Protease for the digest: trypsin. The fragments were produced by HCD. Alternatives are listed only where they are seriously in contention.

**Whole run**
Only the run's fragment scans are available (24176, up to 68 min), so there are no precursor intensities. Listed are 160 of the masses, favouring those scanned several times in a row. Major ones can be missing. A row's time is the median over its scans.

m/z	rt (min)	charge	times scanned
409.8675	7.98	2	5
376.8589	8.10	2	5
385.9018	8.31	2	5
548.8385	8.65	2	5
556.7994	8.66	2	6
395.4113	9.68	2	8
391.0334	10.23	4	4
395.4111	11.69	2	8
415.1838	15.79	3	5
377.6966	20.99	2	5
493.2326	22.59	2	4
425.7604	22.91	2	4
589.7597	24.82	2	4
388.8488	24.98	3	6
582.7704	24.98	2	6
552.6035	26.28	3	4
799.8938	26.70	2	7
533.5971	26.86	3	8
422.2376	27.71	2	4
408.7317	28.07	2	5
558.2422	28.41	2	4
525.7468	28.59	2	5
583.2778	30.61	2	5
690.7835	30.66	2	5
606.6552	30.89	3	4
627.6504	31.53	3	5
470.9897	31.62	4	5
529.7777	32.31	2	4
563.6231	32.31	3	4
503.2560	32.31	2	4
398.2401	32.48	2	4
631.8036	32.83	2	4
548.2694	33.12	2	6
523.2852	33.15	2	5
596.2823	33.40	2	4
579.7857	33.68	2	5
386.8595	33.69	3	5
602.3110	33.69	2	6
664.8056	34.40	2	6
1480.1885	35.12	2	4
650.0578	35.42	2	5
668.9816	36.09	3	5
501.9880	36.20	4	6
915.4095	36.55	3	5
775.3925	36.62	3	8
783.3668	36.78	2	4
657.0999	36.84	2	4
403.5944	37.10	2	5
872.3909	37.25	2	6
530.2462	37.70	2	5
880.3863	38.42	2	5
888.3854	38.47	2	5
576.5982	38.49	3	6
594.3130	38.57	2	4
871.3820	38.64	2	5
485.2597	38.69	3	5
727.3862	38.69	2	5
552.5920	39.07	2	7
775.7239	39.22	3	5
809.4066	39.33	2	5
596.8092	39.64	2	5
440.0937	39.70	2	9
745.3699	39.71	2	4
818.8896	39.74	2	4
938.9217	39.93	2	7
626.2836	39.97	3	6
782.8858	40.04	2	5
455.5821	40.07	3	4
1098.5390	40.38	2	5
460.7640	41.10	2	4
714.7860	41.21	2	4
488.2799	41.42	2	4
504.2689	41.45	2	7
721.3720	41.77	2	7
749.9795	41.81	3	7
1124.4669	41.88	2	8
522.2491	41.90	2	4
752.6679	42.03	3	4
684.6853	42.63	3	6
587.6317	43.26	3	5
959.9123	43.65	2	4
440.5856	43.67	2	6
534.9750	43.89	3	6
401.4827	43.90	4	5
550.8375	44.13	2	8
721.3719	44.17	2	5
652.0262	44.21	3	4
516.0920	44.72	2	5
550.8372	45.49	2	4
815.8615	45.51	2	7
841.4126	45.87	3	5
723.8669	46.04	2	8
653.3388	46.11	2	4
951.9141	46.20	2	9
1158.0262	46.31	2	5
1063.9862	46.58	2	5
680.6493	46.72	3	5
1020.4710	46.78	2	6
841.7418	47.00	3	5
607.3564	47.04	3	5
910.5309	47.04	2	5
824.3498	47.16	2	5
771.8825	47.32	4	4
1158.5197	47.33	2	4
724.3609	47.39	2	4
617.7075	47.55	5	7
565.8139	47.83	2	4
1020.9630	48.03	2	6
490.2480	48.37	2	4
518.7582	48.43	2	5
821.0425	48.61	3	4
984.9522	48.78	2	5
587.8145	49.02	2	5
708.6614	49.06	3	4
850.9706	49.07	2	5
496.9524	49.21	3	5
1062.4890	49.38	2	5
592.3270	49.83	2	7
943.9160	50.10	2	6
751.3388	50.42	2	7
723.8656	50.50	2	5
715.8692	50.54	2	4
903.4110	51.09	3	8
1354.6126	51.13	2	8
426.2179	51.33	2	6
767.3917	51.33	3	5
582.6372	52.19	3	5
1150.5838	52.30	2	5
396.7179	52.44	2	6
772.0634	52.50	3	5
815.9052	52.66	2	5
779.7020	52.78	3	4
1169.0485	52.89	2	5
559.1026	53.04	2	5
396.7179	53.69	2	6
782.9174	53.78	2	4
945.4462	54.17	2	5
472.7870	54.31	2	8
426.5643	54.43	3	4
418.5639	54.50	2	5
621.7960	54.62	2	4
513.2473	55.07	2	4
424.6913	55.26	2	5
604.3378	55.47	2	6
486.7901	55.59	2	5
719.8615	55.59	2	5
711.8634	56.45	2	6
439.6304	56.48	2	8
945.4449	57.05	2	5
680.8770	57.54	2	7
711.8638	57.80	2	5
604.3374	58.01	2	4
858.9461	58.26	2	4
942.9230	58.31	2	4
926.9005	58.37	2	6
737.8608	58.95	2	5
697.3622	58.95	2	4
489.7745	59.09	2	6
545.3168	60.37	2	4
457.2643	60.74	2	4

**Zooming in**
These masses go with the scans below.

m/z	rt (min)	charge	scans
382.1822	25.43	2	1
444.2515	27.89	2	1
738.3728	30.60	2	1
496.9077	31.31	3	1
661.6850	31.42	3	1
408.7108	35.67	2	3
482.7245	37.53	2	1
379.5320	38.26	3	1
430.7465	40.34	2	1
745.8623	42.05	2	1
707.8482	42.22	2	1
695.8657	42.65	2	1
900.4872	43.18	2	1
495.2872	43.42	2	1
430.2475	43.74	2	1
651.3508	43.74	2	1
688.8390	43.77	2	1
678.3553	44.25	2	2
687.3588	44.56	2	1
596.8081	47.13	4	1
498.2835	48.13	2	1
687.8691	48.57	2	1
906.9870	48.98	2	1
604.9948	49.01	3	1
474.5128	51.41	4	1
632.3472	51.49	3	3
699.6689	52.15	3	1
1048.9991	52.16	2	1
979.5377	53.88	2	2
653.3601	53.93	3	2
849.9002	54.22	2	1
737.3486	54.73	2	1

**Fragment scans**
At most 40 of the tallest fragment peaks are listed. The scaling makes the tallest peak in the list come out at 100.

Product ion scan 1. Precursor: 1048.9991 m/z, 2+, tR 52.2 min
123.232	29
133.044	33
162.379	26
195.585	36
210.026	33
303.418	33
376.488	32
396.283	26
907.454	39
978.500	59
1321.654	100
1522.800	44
Likeliest peptide: SAC[+57.0215]QESLTELAFQNETLR, 60% / another sequence or form, 40%
Fragment annotation:
1321.65: y11
978.50: y8
907.45: y7
133.04: immonium C(cam)

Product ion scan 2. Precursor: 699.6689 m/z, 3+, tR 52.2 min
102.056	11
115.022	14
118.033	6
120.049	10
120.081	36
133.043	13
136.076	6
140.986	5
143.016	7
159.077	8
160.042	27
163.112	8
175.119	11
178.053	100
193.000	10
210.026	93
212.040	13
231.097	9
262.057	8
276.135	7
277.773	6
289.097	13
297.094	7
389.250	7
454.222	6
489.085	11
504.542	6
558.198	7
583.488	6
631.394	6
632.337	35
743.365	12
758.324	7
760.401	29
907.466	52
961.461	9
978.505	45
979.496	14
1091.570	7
Likeliest peptide: SAC[+57.0215]QESLTELAFQNETLR, 90%
Fragment annotation:
907.47: y7
978.51: y8
120.08: immonium F
632.34: y5
760.40: y6
133.04: immonium C(cam)
743.37: y6-NH3
102.06: immonium E
175.12: y1
961.46: y8-NH3
159.08: b2
389.25: y3
758.32: b7-H2O
558.20: b5-H2O
1091.57: y9

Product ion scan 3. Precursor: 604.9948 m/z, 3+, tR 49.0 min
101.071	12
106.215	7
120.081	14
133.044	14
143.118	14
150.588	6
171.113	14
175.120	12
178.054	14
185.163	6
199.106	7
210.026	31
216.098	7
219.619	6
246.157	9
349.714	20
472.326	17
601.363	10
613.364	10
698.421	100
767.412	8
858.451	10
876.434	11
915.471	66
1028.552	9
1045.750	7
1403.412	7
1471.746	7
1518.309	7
Likeliest peptide: VAASQLNTLGC[+57.0215]PELIAR, 99%
Fragment annotation:
698.42: y6
915.47: y8
349.71: y6²⁺
472.33: y4
133.04: immonium C(cam)
171.11: b2
143.12: a2
101.07: immonium Q
175.12: y1
601.36: y5
858.45: y7
1028.55: y9
246.16: y2
767.41: b8-H2O
216.10: int. SQ

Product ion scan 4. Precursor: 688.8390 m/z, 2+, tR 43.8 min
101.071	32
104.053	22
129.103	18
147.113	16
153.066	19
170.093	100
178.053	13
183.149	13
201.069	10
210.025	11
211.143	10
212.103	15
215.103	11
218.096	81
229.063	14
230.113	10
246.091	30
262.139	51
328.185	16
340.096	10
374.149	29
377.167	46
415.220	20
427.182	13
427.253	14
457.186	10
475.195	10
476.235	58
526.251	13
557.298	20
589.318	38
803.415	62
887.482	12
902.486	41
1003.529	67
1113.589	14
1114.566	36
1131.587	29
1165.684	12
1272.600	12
Likeliest peptide: NMQTVDVIVDDK, 99%
Fragment annotation:
218.10: a2
1003.53: y9
803.42: y7
476.24: y4
262.14: y2
377.17: y3
902.49: y8
589.32: y5
1114.57: y10-NH3
101.07: immonium Q
246.09: b2
374.15: b3
1131.59: y10
104.05: immonium M
415.22: int. TVDV
557.30: y10-H2O²⁺
129.10: y1-H2O
147.11: y1
328.19: int. DVI
212.10: int. QT-H2O
427.25: int. VDVI
229.06: b2-NH3
215.10: int. VD
230.11: int. QT
475.20: b4
457.19: b4-H2O

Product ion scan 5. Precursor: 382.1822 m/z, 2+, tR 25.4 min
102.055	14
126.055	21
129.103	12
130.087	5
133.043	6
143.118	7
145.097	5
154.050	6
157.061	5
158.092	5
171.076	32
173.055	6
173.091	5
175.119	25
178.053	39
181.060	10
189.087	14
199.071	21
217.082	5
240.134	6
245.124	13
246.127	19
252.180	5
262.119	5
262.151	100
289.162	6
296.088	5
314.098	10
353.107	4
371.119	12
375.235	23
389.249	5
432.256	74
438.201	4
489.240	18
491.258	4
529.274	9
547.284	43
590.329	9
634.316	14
Likeliest peptide: ESDGLSR, 99%
Fragment annotation:
262.15: y2
432.26: y4
547.28: y5
175.12: y1
375.24: y3
199.07: b2-H2O
189.09: a2
102.06: a1
634.32: y6
245.12: y2-NH3
371.12: b4-H2O
314.10: b3-H2O
529.27: y5-H2O
173.06: int. DG
158.09: y1-NH3
217.08: b2

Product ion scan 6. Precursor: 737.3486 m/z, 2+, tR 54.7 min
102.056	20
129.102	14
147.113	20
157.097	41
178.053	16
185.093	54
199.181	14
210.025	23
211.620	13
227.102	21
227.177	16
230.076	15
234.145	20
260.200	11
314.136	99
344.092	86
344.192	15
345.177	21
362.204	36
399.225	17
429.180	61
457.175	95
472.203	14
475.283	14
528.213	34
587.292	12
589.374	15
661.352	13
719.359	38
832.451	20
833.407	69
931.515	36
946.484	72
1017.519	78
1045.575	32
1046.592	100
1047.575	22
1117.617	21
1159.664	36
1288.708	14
Likeliest peptide: C[+39.9949]EALALNDEIQSK, 70% / another sequence or form, 30%
Fragment annotation:
457.18: b4
344.09: b3
1017.52: y9
946.48: y8
833.41: y7
429.18: a4
719.36: y6
362.20: y3
528.21: b5
345.18: y3-NH3
234.15: y2
147.11: y1
102.06: immonium E
230.08: int. ND
344.19: y3-H2O
475.28: y4
472.20: int. LNDE
129.10: y1-H2O

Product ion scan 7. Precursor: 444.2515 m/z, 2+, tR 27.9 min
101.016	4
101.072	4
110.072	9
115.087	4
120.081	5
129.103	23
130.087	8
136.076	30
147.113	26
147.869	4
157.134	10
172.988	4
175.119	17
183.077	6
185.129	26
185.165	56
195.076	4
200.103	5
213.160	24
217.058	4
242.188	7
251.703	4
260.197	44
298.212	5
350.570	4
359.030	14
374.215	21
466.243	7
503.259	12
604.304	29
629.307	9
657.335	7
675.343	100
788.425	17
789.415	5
Likeliest peptide: VLATEGAAR, 99%
Fragment annotation:
675.34: y7
185.17: a2
604.30: y6
185.13: int. LA
213.16: b2
374.22: y4
175.12: y1
788.43: y8
503.26: y5
157.13: int. LA-CO
657.34: y7-H2O
200.10: int. GAA

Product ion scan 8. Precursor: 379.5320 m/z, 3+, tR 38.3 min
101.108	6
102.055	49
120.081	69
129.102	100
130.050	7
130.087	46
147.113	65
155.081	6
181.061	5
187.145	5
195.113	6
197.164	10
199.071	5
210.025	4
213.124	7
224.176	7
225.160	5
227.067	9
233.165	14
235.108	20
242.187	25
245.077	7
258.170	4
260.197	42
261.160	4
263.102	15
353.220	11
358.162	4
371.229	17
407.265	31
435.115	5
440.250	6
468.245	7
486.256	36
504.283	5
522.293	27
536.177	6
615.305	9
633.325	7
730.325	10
Likeliest peptide: KLEDEDFLK, 99%
Fragment annotation:
129.10: y1-H2O
120.08: immonium F
147.11: y1
102.06: immonium E
130.09: y1-NH3
260.20: y2
486.26: b4
407.27: y3
522.29: y4
242.19: b2
235.11: int. DF-CO
371.23: b3
263.10: int. DF
233.17: int. FL-CO
353.22: b3-H2O
730.33: b6
227.07: int. ED-H2O
615.31: b5
633.33: y5-H2O
245.08: int. ED
468.25: b4-H2O
224.18: b2-H2O
101.11: a1
225.16: b2-NH3
504.28: y4-H2O
261.16: int. FL
358.16: int. LED

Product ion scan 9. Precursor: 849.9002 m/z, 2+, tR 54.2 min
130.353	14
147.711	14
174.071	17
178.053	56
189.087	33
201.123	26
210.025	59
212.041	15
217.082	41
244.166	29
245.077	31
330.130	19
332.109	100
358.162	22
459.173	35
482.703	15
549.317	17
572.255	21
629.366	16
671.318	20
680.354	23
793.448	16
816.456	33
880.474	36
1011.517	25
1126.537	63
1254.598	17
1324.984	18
Likeliest peptide: SEDLQDMSLMTLSTK, 99%
Fragment annotation:
332.11: b3
1126.54: y10
217.08: b2
880.47: y8
189.09: a2
245.08: int. ED
201.12: int. SL
1011.52: y9
680.35: y6
549.32: y5
1254.60: y11
793.45: y7

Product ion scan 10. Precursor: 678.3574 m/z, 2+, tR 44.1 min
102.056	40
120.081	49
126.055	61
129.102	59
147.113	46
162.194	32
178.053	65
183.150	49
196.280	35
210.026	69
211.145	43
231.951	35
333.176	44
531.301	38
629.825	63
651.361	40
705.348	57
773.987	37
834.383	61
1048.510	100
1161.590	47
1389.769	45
Likeliest peptide: PPLTLEGDSLGEK, 99%
Fragment annotation:
1048.51: y10
629.83: y12²⁺
834.38: y8
129.10: y1-H2O
705.35: y7
183.15: int. PL-CO
1161.59: y11
147.11: y1
333.18: y3
211.15: int. PL
651.36: b6
102.06: immonium E

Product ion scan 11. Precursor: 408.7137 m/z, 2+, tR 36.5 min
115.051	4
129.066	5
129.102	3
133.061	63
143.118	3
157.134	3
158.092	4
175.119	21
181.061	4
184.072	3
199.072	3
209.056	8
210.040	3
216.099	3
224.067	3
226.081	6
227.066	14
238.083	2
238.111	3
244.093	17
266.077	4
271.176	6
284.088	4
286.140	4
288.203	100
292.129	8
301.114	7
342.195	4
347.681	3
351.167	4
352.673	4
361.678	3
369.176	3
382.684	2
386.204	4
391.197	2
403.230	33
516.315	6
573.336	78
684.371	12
Likeliest peptide: DQGIDIR, 50% / DQGLDIR, 50%
Fragment annotation (top candidate):
288.20: y2
573.34: y5
403.23: y3
175.12: y1
244.09: b2
227.07: b2-NH3
684.37: y6-NH3
301.11: b3
226.08: b2-H2O
516.32: y4
271.18: y2-NH3
386.20: y3-NH3
286.14: int. GID
284.09: b3-NH3
158.09: y1-NH3
342.20: y6-H2O²⁺
216.10: a2

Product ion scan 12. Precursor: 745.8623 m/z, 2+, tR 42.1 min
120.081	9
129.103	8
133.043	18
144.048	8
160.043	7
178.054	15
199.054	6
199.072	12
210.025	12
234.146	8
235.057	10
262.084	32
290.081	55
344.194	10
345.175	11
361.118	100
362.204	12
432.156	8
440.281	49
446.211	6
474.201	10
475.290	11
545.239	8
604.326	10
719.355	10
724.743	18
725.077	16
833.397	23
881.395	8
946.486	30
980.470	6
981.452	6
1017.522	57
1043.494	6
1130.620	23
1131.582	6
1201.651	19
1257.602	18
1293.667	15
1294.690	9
Likeliest peptide: C[+57.0215]EALALNDEIQSK, 99%
Fragment annotation:
361.12: b3
1017.52: y9
290.08: b2
262.08: a2
946.49: y8
833.40: y7
1130.62: y10
1201.65: y11
133.04: a1
1257.60: b11
362.20: y3
345.18: y3-NH3
475.29: y4
474.20: b4
719.36: y6
604.33: y5
344.19: y3-H2O
129.10: y1-H2O
234.15: y2
545.24: b5

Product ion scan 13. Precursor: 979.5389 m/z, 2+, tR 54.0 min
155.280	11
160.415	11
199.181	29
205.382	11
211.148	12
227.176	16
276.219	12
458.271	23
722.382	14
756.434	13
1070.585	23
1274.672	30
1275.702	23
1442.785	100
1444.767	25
Likeliest peptide: LLTSTPAGFTNVLNAPSVR, 90%
Fragment annotation:
1442.79: y14
1274.67: y12
199.18: a2
458.27: y4
1070.59: y10
227.18: b2
756.43: y7

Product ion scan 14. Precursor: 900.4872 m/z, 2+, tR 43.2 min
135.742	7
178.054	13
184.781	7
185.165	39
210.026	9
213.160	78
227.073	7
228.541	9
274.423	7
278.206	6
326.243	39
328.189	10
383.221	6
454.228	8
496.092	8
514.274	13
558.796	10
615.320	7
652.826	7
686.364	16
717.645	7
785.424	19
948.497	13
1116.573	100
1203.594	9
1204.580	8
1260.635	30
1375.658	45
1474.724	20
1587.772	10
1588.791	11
Likeliest peptide: LVLVDGSPAYVATHTTR, 99%
Fragment annotation:
1116.57: y10
213.16: b2
1375.66: y13
185.17: a2
326.24: b3
1260.64: y12
1474.72: y14
785.42: y7
686.36: y6
514.27: y4
948.50: y8
328.19: int. LVD
558.80: y10²⁺
1203.59: y11
615.32: y5

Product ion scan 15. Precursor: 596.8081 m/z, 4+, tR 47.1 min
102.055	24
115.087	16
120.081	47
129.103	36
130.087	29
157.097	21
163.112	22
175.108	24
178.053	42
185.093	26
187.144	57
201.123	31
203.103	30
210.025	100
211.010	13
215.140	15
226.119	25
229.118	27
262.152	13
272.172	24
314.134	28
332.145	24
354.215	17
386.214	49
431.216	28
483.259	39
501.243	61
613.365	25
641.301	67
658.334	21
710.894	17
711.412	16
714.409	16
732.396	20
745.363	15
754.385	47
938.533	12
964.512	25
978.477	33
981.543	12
Likeliest peptide: TTEVVEFDPQKEPLLR[+0.9840]DNPR, 40% / another sequence or form, 60%
Fragment annotation:
641.30: y5-NH3
501.24: y4
386.21: y3
120.08: immonium F
754.39: y6-NH3
483.26: int. PQKE
201.12: int. EV-CO
203.10: b2
314.13: b3-H2O
431.22: b4
229.12: int. EV
185.09: b2-H2O
226.12: int. PQ
964.51: y8-NH3
272.17: y2
332.15: b3
102.06: immonium E
175.11: a2
658.33: y5
732.40: y12²⁺
354.22: int. PQK
981.54: y8

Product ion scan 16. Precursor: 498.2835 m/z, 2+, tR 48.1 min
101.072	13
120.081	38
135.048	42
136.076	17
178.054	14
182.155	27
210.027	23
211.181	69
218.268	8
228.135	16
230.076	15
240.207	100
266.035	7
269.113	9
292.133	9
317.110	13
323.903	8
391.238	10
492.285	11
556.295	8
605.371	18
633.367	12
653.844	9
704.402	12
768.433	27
Likeliest peptide: GAVYLTMLK, 99%
Fragment annotation:
768.43: y6
605.37: y5
136.08: immonium Y
228.14: b3
101.07: a2
492.29: y4
391.24: y3

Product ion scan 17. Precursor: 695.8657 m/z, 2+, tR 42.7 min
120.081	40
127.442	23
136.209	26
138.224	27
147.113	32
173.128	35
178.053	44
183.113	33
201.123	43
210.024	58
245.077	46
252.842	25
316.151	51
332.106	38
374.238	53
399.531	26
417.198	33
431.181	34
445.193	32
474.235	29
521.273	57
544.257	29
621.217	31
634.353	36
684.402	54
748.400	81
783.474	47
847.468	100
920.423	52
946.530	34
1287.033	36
Likeliest peptide: LSDEVVNIM[+15.9949]VQK, 99%
Fragment annotation:
847.47: y7
748.40: y6
521.27: y4
684.40: y6-CH4SO
374.24: y3
316.15: b3
783.47: y7-CH4SO
245.08: int. DE
201.12: b2
332.11: int. SDE
634.35: y5
173.13: a2
946.53: y8
183.11: b2-H2O
417.20: a4
147.11: y1
445.19: b4
474.24: int. VNIM[+15.9949]
544.26: b5

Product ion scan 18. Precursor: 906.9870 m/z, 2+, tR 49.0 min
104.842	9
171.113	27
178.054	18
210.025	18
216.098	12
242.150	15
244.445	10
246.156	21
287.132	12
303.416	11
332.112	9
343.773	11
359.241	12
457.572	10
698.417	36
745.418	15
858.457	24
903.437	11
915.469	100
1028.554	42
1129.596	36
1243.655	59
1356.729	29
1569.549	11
Same neutral mass as scan 3, at another charge and at about the same time. Shared peaks include scan 3's b2, y2, y6, y7, y8 and y9.
Likeliest peptide: VAASQLNTLGC[+57.0215]PELIAR, 99%
Fragment annotation:
915.47: y8
1243.66: y11
1028.55: y9
1129.60: y10
698.42: y6
1356.73: y12
171.11: b2
858.46: y7
246.16: y2
242.15: b3
216.10: int. SQ
359.24: y3

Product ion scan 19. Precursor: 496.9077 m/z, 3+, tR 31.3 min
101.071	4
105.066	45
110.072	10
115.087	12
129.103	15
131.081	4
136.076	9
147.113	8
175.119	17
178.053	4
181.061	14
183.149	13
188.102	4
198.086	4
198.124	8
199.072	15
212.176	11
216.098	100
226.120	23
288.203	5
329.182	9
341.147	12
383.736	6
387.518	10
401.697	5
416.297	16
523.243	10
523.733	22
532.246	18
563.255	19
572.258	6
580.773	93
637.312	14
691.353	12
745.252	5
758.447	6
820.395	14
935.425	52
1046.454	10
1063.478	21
Likeliest peptide: SQLPQDEC[+57.0215]DKLR, 99%
Fragment annotation:
216.10: b2
580.77: y9²⁺
935.43: y7
226.12: int. PQ
523.73: y8-NH3²⁺
1063.48: y8
532.25: y8²⁺
175.12: y1
416.30: y3
199.07: b2-NH3
820.40: y6
637.31: y10²⁺
341.15: int. PQD
691.35: y5
1046.45: y8-NH3
523.24: y8-H2O²⁺
387.52: y9³⁺
329.18: b3
198.12: int. PQ-CO
572.26: y9-NH3²⁺
401.70: y6-H2O²⁺
288.20: y2
101.07: immonium Q
198.09: b2-H2O
188.10: a2

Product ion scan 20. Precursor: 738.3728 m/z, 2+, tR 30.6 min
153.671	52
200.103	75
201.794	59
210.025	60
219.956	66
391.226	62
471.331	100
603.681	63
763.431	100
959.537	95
Likeliest peptide: AQDSDPVYEPVKK, 90%
Fragment annotation:
471.33: y4
763.43: y6
200.10: b2

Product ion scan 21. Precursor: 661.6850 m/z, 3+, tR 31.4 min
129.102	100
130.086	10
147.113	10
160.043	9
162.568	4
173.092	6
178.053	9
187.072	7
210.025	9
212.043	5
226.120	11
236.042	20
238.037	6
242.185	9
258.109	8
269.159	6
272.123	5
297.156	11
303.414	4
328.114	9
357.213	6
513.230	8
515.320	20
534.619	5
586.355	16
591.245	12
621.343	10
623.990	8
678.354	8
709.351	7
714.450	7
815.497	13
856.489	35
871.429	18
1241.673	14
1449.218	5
Likeliest peptide: LKDAAENPDDVTKAPTAVK, 99%
Fragment annotation:
129.10: y1-H2O
515.32: y5
871.43: y17²⁺
586.36: y6
1241.67: y12
815.50: y8
130.09: y1-NH3
621.34: y12²⁺
147.11: y1
328.11: int. PDD
242.19: b2
258.11: int. DAA
623.99: y18³⁺
678.35: y13²⁺
714.45: y7
357.21: b3
272.12: int. AAE

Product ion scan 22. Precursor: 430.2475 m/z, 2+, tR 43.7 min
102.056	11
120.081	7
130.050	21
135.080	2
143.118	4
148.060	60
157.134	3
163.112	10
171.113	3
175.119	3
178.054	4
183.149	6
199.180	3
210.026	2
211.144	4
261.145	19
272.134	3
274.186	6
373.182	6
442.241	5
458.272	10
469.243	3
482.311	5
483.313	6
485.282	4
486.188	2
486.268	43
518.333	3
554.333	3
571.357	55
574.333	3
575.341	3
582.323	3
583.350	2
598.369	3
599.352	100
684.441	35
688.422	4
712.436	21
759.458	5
Likeliest peptide: RDTLLLE, 98%
Fragment annotation:
599.35: b5
148.06: y1
571.36: a5
486.27: b4
684.44: a6
130.05: y1-H2O
712.44: b6
261.15: y2
102.06: immonium E
458.27: a4
373.18: b3
469.24: b4-NH3
582.32: b5-NH3
272.13: b2

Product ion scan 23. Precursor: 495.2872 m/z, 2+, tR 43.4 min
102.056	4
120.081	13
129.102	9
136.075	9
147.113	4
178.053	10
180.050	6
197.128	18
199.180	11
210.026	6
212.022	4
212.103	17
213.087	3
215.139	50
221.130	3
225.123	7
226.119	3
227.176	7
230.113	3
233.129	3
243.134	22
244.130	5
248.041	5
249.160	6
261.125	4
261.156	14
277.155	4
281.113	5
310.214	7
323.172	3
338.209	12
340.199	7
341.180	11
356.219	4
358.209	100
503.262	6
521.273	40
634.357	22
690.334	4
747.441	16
Likeliest peptide: ELILYPNK, 99%
Fragment annotation:
358.21: y3
215.14: a2
521.27: y4
243.13: b2
634.36: y5
212.10: int. PN
747.44: y6
261.16: y2
338.21: b3-H2O
199.18: int. LI-CO
341.18: y3-NH3
136.08: immonium Y
129.10: y1-H2O
225.12: b2-H2O
340.20: y3-H2O
227.18: int. LI
249.16: int. LY-CO
503.26: y4-H2O
244.13: y2-NH3
102.06: a1
261.13: int. YP
356.22: b3
147.11: y1
277.16: int. LY
233.13: int. YP-CO

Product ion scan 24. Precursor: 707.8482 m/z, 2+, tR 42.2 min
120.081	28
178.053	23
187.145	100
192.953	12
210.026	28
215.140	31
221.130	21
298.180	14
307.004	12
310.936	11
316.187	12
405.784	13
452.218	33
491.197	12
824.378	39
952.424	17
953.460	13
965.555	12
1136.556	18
Likeliest peptide: TLTFQDSGIGM[+15.9949]TK, 65% / TITFQDSGIGM[+15.9949]TK, 25%
Fragment annotation (top candidate):
187.15: a2
824.38: y8
452.22: y4
215.14: b2
120.08: immonium F
1136.56: y11-CH4SO
952.42: y9
298.18: b3-H2O
316.19: b3

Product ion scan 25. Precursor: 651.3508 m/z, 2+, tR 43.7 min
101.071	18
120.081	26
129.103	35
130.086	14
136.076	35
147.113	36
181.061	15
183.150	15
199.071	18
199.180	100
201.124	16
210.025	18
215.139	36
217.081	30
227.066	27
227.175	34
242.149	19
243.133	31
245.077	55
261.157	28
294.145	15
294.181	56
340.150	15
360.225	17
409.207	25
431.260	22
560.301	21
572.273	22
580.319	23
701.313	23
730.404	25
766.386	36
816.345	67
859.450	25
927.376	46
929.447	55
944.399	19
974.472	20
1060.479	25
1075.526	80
Likeliest peptide: LLTDEGLEAVNK, 99%
Fragment annotation:
199.18: a2
1075.53: y10
147.11: y1
129.10: y1-H2O
227.18: b2
261.16: y2
730.40: y7
859.45: y8
431.26: y4
560.30: y5
974.47: y9
360.23: y3
130.09: y1-NH3

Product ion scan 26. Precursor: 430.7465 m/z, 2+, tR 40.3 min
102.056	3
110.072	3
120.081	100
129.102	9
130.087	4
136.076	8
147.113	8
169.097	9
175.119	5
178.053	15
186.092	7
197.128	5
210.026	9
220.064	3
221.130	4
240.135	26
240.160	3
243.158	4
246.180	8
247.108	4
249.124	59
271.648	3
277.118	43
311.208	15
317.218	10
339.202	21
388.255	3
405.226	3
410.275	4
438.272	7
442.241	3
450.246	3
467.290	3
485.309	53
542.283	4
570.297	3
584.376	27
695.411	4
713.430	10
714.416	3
Likeliest peptide: FEVPAAVK, 99%
Fragment annotation:
120.08: immonium F
249.12: a2
485.31: y5
277.12: b2
584.38: y6
240.14: int. PAA
339.20: int. VPAA
317.22: y3
169.10: int. PA
129.10: y1-H2O
246.18: y2
147.11: y1
197.13: int. VP
130.09: y1-NH3
243.16: y5²⁺
695.41: y7-H2O
102.06: immonium E
388.26: y4

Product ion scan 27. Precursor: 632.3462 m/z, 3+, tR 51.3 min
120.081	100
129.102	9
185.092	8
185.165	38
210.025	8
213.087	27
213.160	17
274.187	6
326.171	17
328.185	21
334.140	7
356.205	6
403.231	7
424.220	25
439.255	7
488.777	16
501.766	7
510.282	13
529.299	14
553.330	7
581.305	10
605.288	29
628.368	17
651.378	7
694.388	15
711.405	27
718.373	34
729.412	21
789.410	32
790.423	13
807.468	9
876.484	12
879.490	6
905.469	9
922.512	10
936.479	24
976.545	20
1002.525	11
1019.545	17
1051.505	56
Likeliest peptide: KELSAVTFPDIIR[+0.9840]NYK, 90%
Fragment annotation:
120.08: immonium F
213.09: int. PD
711.41: b7-H2O
424.22: y3
729.41: b7
326.17: int. PDI
1019.55: y8
628.37: b6
694.39: y5
529.30: b5
510.28: y8²⁺
876.48: b8
1002.53: y8-NH3
581.31: y4
905.47: y7-NH3
807.47: y6
129.10: y1-H2O
185.09: int. PD-CO
501.77: y8-NH3²⁺
439.26: int. PDII
356.21: b7-H2O²⁺

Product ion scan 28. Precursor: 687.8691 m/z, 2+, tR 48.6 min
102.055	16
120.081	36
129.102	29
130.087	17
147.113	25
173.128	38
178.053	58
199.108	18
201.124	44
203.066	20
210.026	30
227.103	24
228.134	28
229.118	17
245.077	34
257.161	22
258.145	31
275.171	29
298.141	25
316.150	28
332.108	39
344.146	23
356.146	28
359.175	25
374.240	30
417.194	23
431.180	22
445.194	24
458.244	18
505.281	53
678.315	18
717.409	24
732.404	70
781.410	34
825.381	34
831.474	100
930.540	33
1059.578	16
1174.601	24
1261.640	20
Compared with scan 17, this peptide measures about 15.99 Da lighter. The peaks in common include scan 17's b2, b3, b4, y1 and y3. Shifted by that mass: scan 17's y4 to 505.28, y6 to 732.40, y7 to 831.47, y8 to 930.54.
Likeliest peptide: LSDEVVNIMVQK, 99%
Fragment annotation:
831.47: y7
732.40: y6
505.28: y4
201.12: b2
332.11: int. SDE
173.13: a2
245.08: int. DE
930.54: y8
258.15: y2-NH3
374.24: y3
129.10: y1-H2O
275.17: y2
228.13: int. NI
316.15: b3
298.14: b3-H2O
359.18: int. NIM
147.11: y1
1174.60: y10
445.19: b4
417.19: a4
344.15: int. DEV
257.16: y2-H2O
203.07: int. SD
1261.64: y11
458.24: int. VNIM
229.12: int. EV
130.09: y1-NH3
1059.58: y9
102.06: immonium E

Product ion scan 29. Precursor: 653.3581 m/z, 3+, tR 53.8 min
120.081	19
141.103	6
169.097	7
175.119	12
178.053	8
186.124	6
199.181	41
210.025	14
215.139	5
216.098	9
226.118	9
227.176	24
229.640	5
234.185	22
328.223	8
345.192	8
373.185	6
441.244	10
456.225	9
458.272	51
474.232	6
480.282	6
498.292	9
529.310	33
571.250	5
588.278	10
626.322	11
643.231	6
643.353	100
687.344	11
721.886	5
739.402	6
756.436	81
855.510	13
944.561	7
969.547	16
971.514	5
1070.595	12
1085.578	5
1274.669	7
The same neutral mass as scan 13, in a different charge state and at about the same time. Recurring here: that scan's b2, y4, y7 and y10.
Likeliest peptide: LLTSTPAGFTNVLNAPSVR, 90%
Fragment annotation:
643.35: y6
756.44: y7
458.27: y4
199.18: a2
529.31: y5
227.18: b2
120.08: immonium F
969.55: y9
855.51: y8
175.12: y1
1070.60: y10
626.32: y6-NH3
441.24: y4-NH3
588.28: int. PAGFTN
498.29: b5-H2O
216.10: int. TN
226.12: int. PAG
328.22: b3
169.10: int. PA
141.10: int. PA-CO
373.19: int. PAGF
474.23: int. PAGFT
721.89: y14²⁺
229.64: y4²⁺
971.51: b10-H2O
215.14: int. LT

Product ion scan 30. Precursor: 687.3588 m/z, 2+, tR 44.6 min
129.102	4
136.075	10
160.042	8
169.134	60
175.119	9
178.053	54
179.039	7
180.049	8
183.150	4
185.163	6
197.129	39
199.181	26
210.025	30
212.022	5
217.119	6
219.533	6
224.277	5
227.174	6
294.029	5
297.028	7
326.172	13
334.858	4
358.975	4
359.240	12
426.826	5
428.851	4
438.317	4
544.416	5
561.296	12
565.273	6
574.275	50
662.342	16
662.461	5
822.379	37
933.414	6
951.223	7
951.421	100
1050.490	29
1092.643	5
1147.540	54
Likeliest peptide: LLPVEC[+57.0215]TSDALR, 99%
Fragment annotation:
951.42: y8
169.13: int. PV-CO
1147.54: y10
574.28: y10²⁺
197.13: int. PV
822.38: y7
1050.49: y9
199.18: a2
662.34: y6
326.17: int. PVE
561.30: y5
359.24: y3
175.12: y1
933.41: y8-H2O
227.17: b2
565.27: y10-H2O²⁺

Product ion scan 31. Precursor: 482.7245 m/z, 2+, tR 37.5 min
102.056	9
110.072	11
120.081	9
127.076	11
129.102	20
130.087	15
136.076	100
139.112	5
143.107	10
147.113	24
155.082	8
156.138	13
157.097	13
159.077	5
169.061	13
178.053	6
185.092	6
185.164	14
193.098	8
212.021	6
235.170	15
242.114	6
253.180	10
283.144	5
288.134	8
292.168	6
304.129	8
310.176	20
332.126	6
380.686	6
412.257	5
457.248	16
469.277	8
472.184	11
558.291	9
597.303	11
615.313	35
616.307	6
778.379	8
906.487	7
Likeliest peptide: EGYGTFYK, 99%
Fragment annotation:
136.08: immonium Y
615.31: y5
147.11: y1
310.18: y2
129.10: y1-H2O
457.25: y3
130.09: y1-NH3
169.06: b2-H2O
597.30: y5-H2O
558.29: y4
120.08: immonium F
102.06: a1
778.38: y6
332.13: b3-H2O
380.69: y6-H2O²⁺
292.17: y2-H2O
159.08: a2

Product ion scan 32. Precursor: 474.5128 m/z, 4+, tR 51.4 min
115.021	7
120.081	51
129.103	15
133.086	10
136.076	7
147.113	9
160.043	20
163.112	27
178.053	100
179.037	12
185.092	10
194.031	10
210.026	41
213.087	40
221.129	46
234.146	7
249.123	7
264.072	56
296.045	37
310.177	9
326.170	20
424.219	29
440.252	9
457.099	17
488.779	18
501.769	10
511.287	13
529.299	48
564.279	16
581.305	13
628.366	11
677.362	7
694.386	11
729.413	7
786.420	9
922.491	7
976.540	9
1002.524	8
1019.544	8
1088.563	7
Same neutral mass as scan 27, at another charge and at about the same time. Recurring here: scan 27's b5, b6, b7, y3, y4, y5 and y8.
Likeliest peptide: KELSAVTFPDIIR[+0.9840]NYK, 90%
Fragment annotation:
120.08: immonium F
529.30: b5
424.22: y3
326.17: int. PDI
564.28: y4-NH3
129.10: y1-H2O
581.31: y4
511.29: b5-H2O
694.39: y5
628.37: b6
501.77: y8-NH3²⁺
147.11: y1
310.18: y2
440.25: b4-H2O
1019.54: y8
1002.52: y8-NH3
922.49: y7
1088.56: b10
729.41: b7
677.36: y5-NH3
136.08: immonium Y

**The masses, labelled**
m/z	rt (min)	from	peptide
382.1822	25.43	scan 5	ESDGLSR
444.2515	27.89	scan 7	VLATEGAAR
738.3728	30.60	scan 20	AQDSDPVYEPVKK
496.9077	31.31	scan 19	SQLPQDEC[+57.0215]DKLR
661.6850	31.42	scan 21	LKDAAENPDDVTKAPTAVK
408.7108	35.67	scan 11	DQGIDIR (I or L uncertain)
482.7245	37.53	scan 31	EGYGTFYK
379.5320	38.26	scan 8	KLEDEDFLK
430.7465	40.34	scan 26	FEVPAAVK
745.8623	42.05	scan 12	C[+57.0215]EALALNDEIQSK
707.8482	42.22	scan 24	TLTFQDSGIGM[+15.9949]TK (I or L uncertain)
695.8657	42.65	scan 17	LSDEVVNIM[+15.9949]VQK
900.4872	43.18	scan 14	LVLVDGSPAYVATHTTR
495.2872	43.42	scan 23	ELILYPNK
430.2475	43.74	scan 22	RDTLLLE
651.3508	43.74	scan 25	LLTDEGLEAVNK
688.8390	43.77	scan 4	NMQTVDVIVDDK
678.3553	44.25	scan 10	PPLTLEGDSLGEK
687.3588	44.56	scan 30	LLPVEC[+57.0215]TSDALR
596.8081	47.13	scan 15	TTEVVEFDPQKEPLLR[+0.9840]DNPR (only a guess)
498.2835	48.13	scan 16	GAVYLTMLK
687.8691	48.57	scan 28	LSDEVVNIMVQK
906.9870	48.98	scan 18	VAASQLNTLGC[+57.0215]PELIAR
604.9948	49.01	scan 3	VAASQLNTLGC[+57.0215]PELIAR
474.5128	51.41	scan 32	KELSAVTFPDIIR[+0.9840]NYK
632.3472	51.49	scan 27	KELSAVTFPDIIR[+0.9840]NYK
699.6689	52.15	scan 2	SAC[+57.0215]QESLTELAFQNETLR
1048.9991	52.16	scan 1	SAC[+57.0215]QESLTELAFQNETLR (uncertain)
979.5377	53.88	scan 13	LLTSTPAGFTNVLNAPSVR
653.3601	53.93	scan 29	LLTSTPAGFTNVLNAPSVR
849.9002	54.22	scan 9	SEDLQDMSLMTLSTK
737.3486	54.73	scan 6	C[+39.9949]EALALNDEIQSK (uncertain)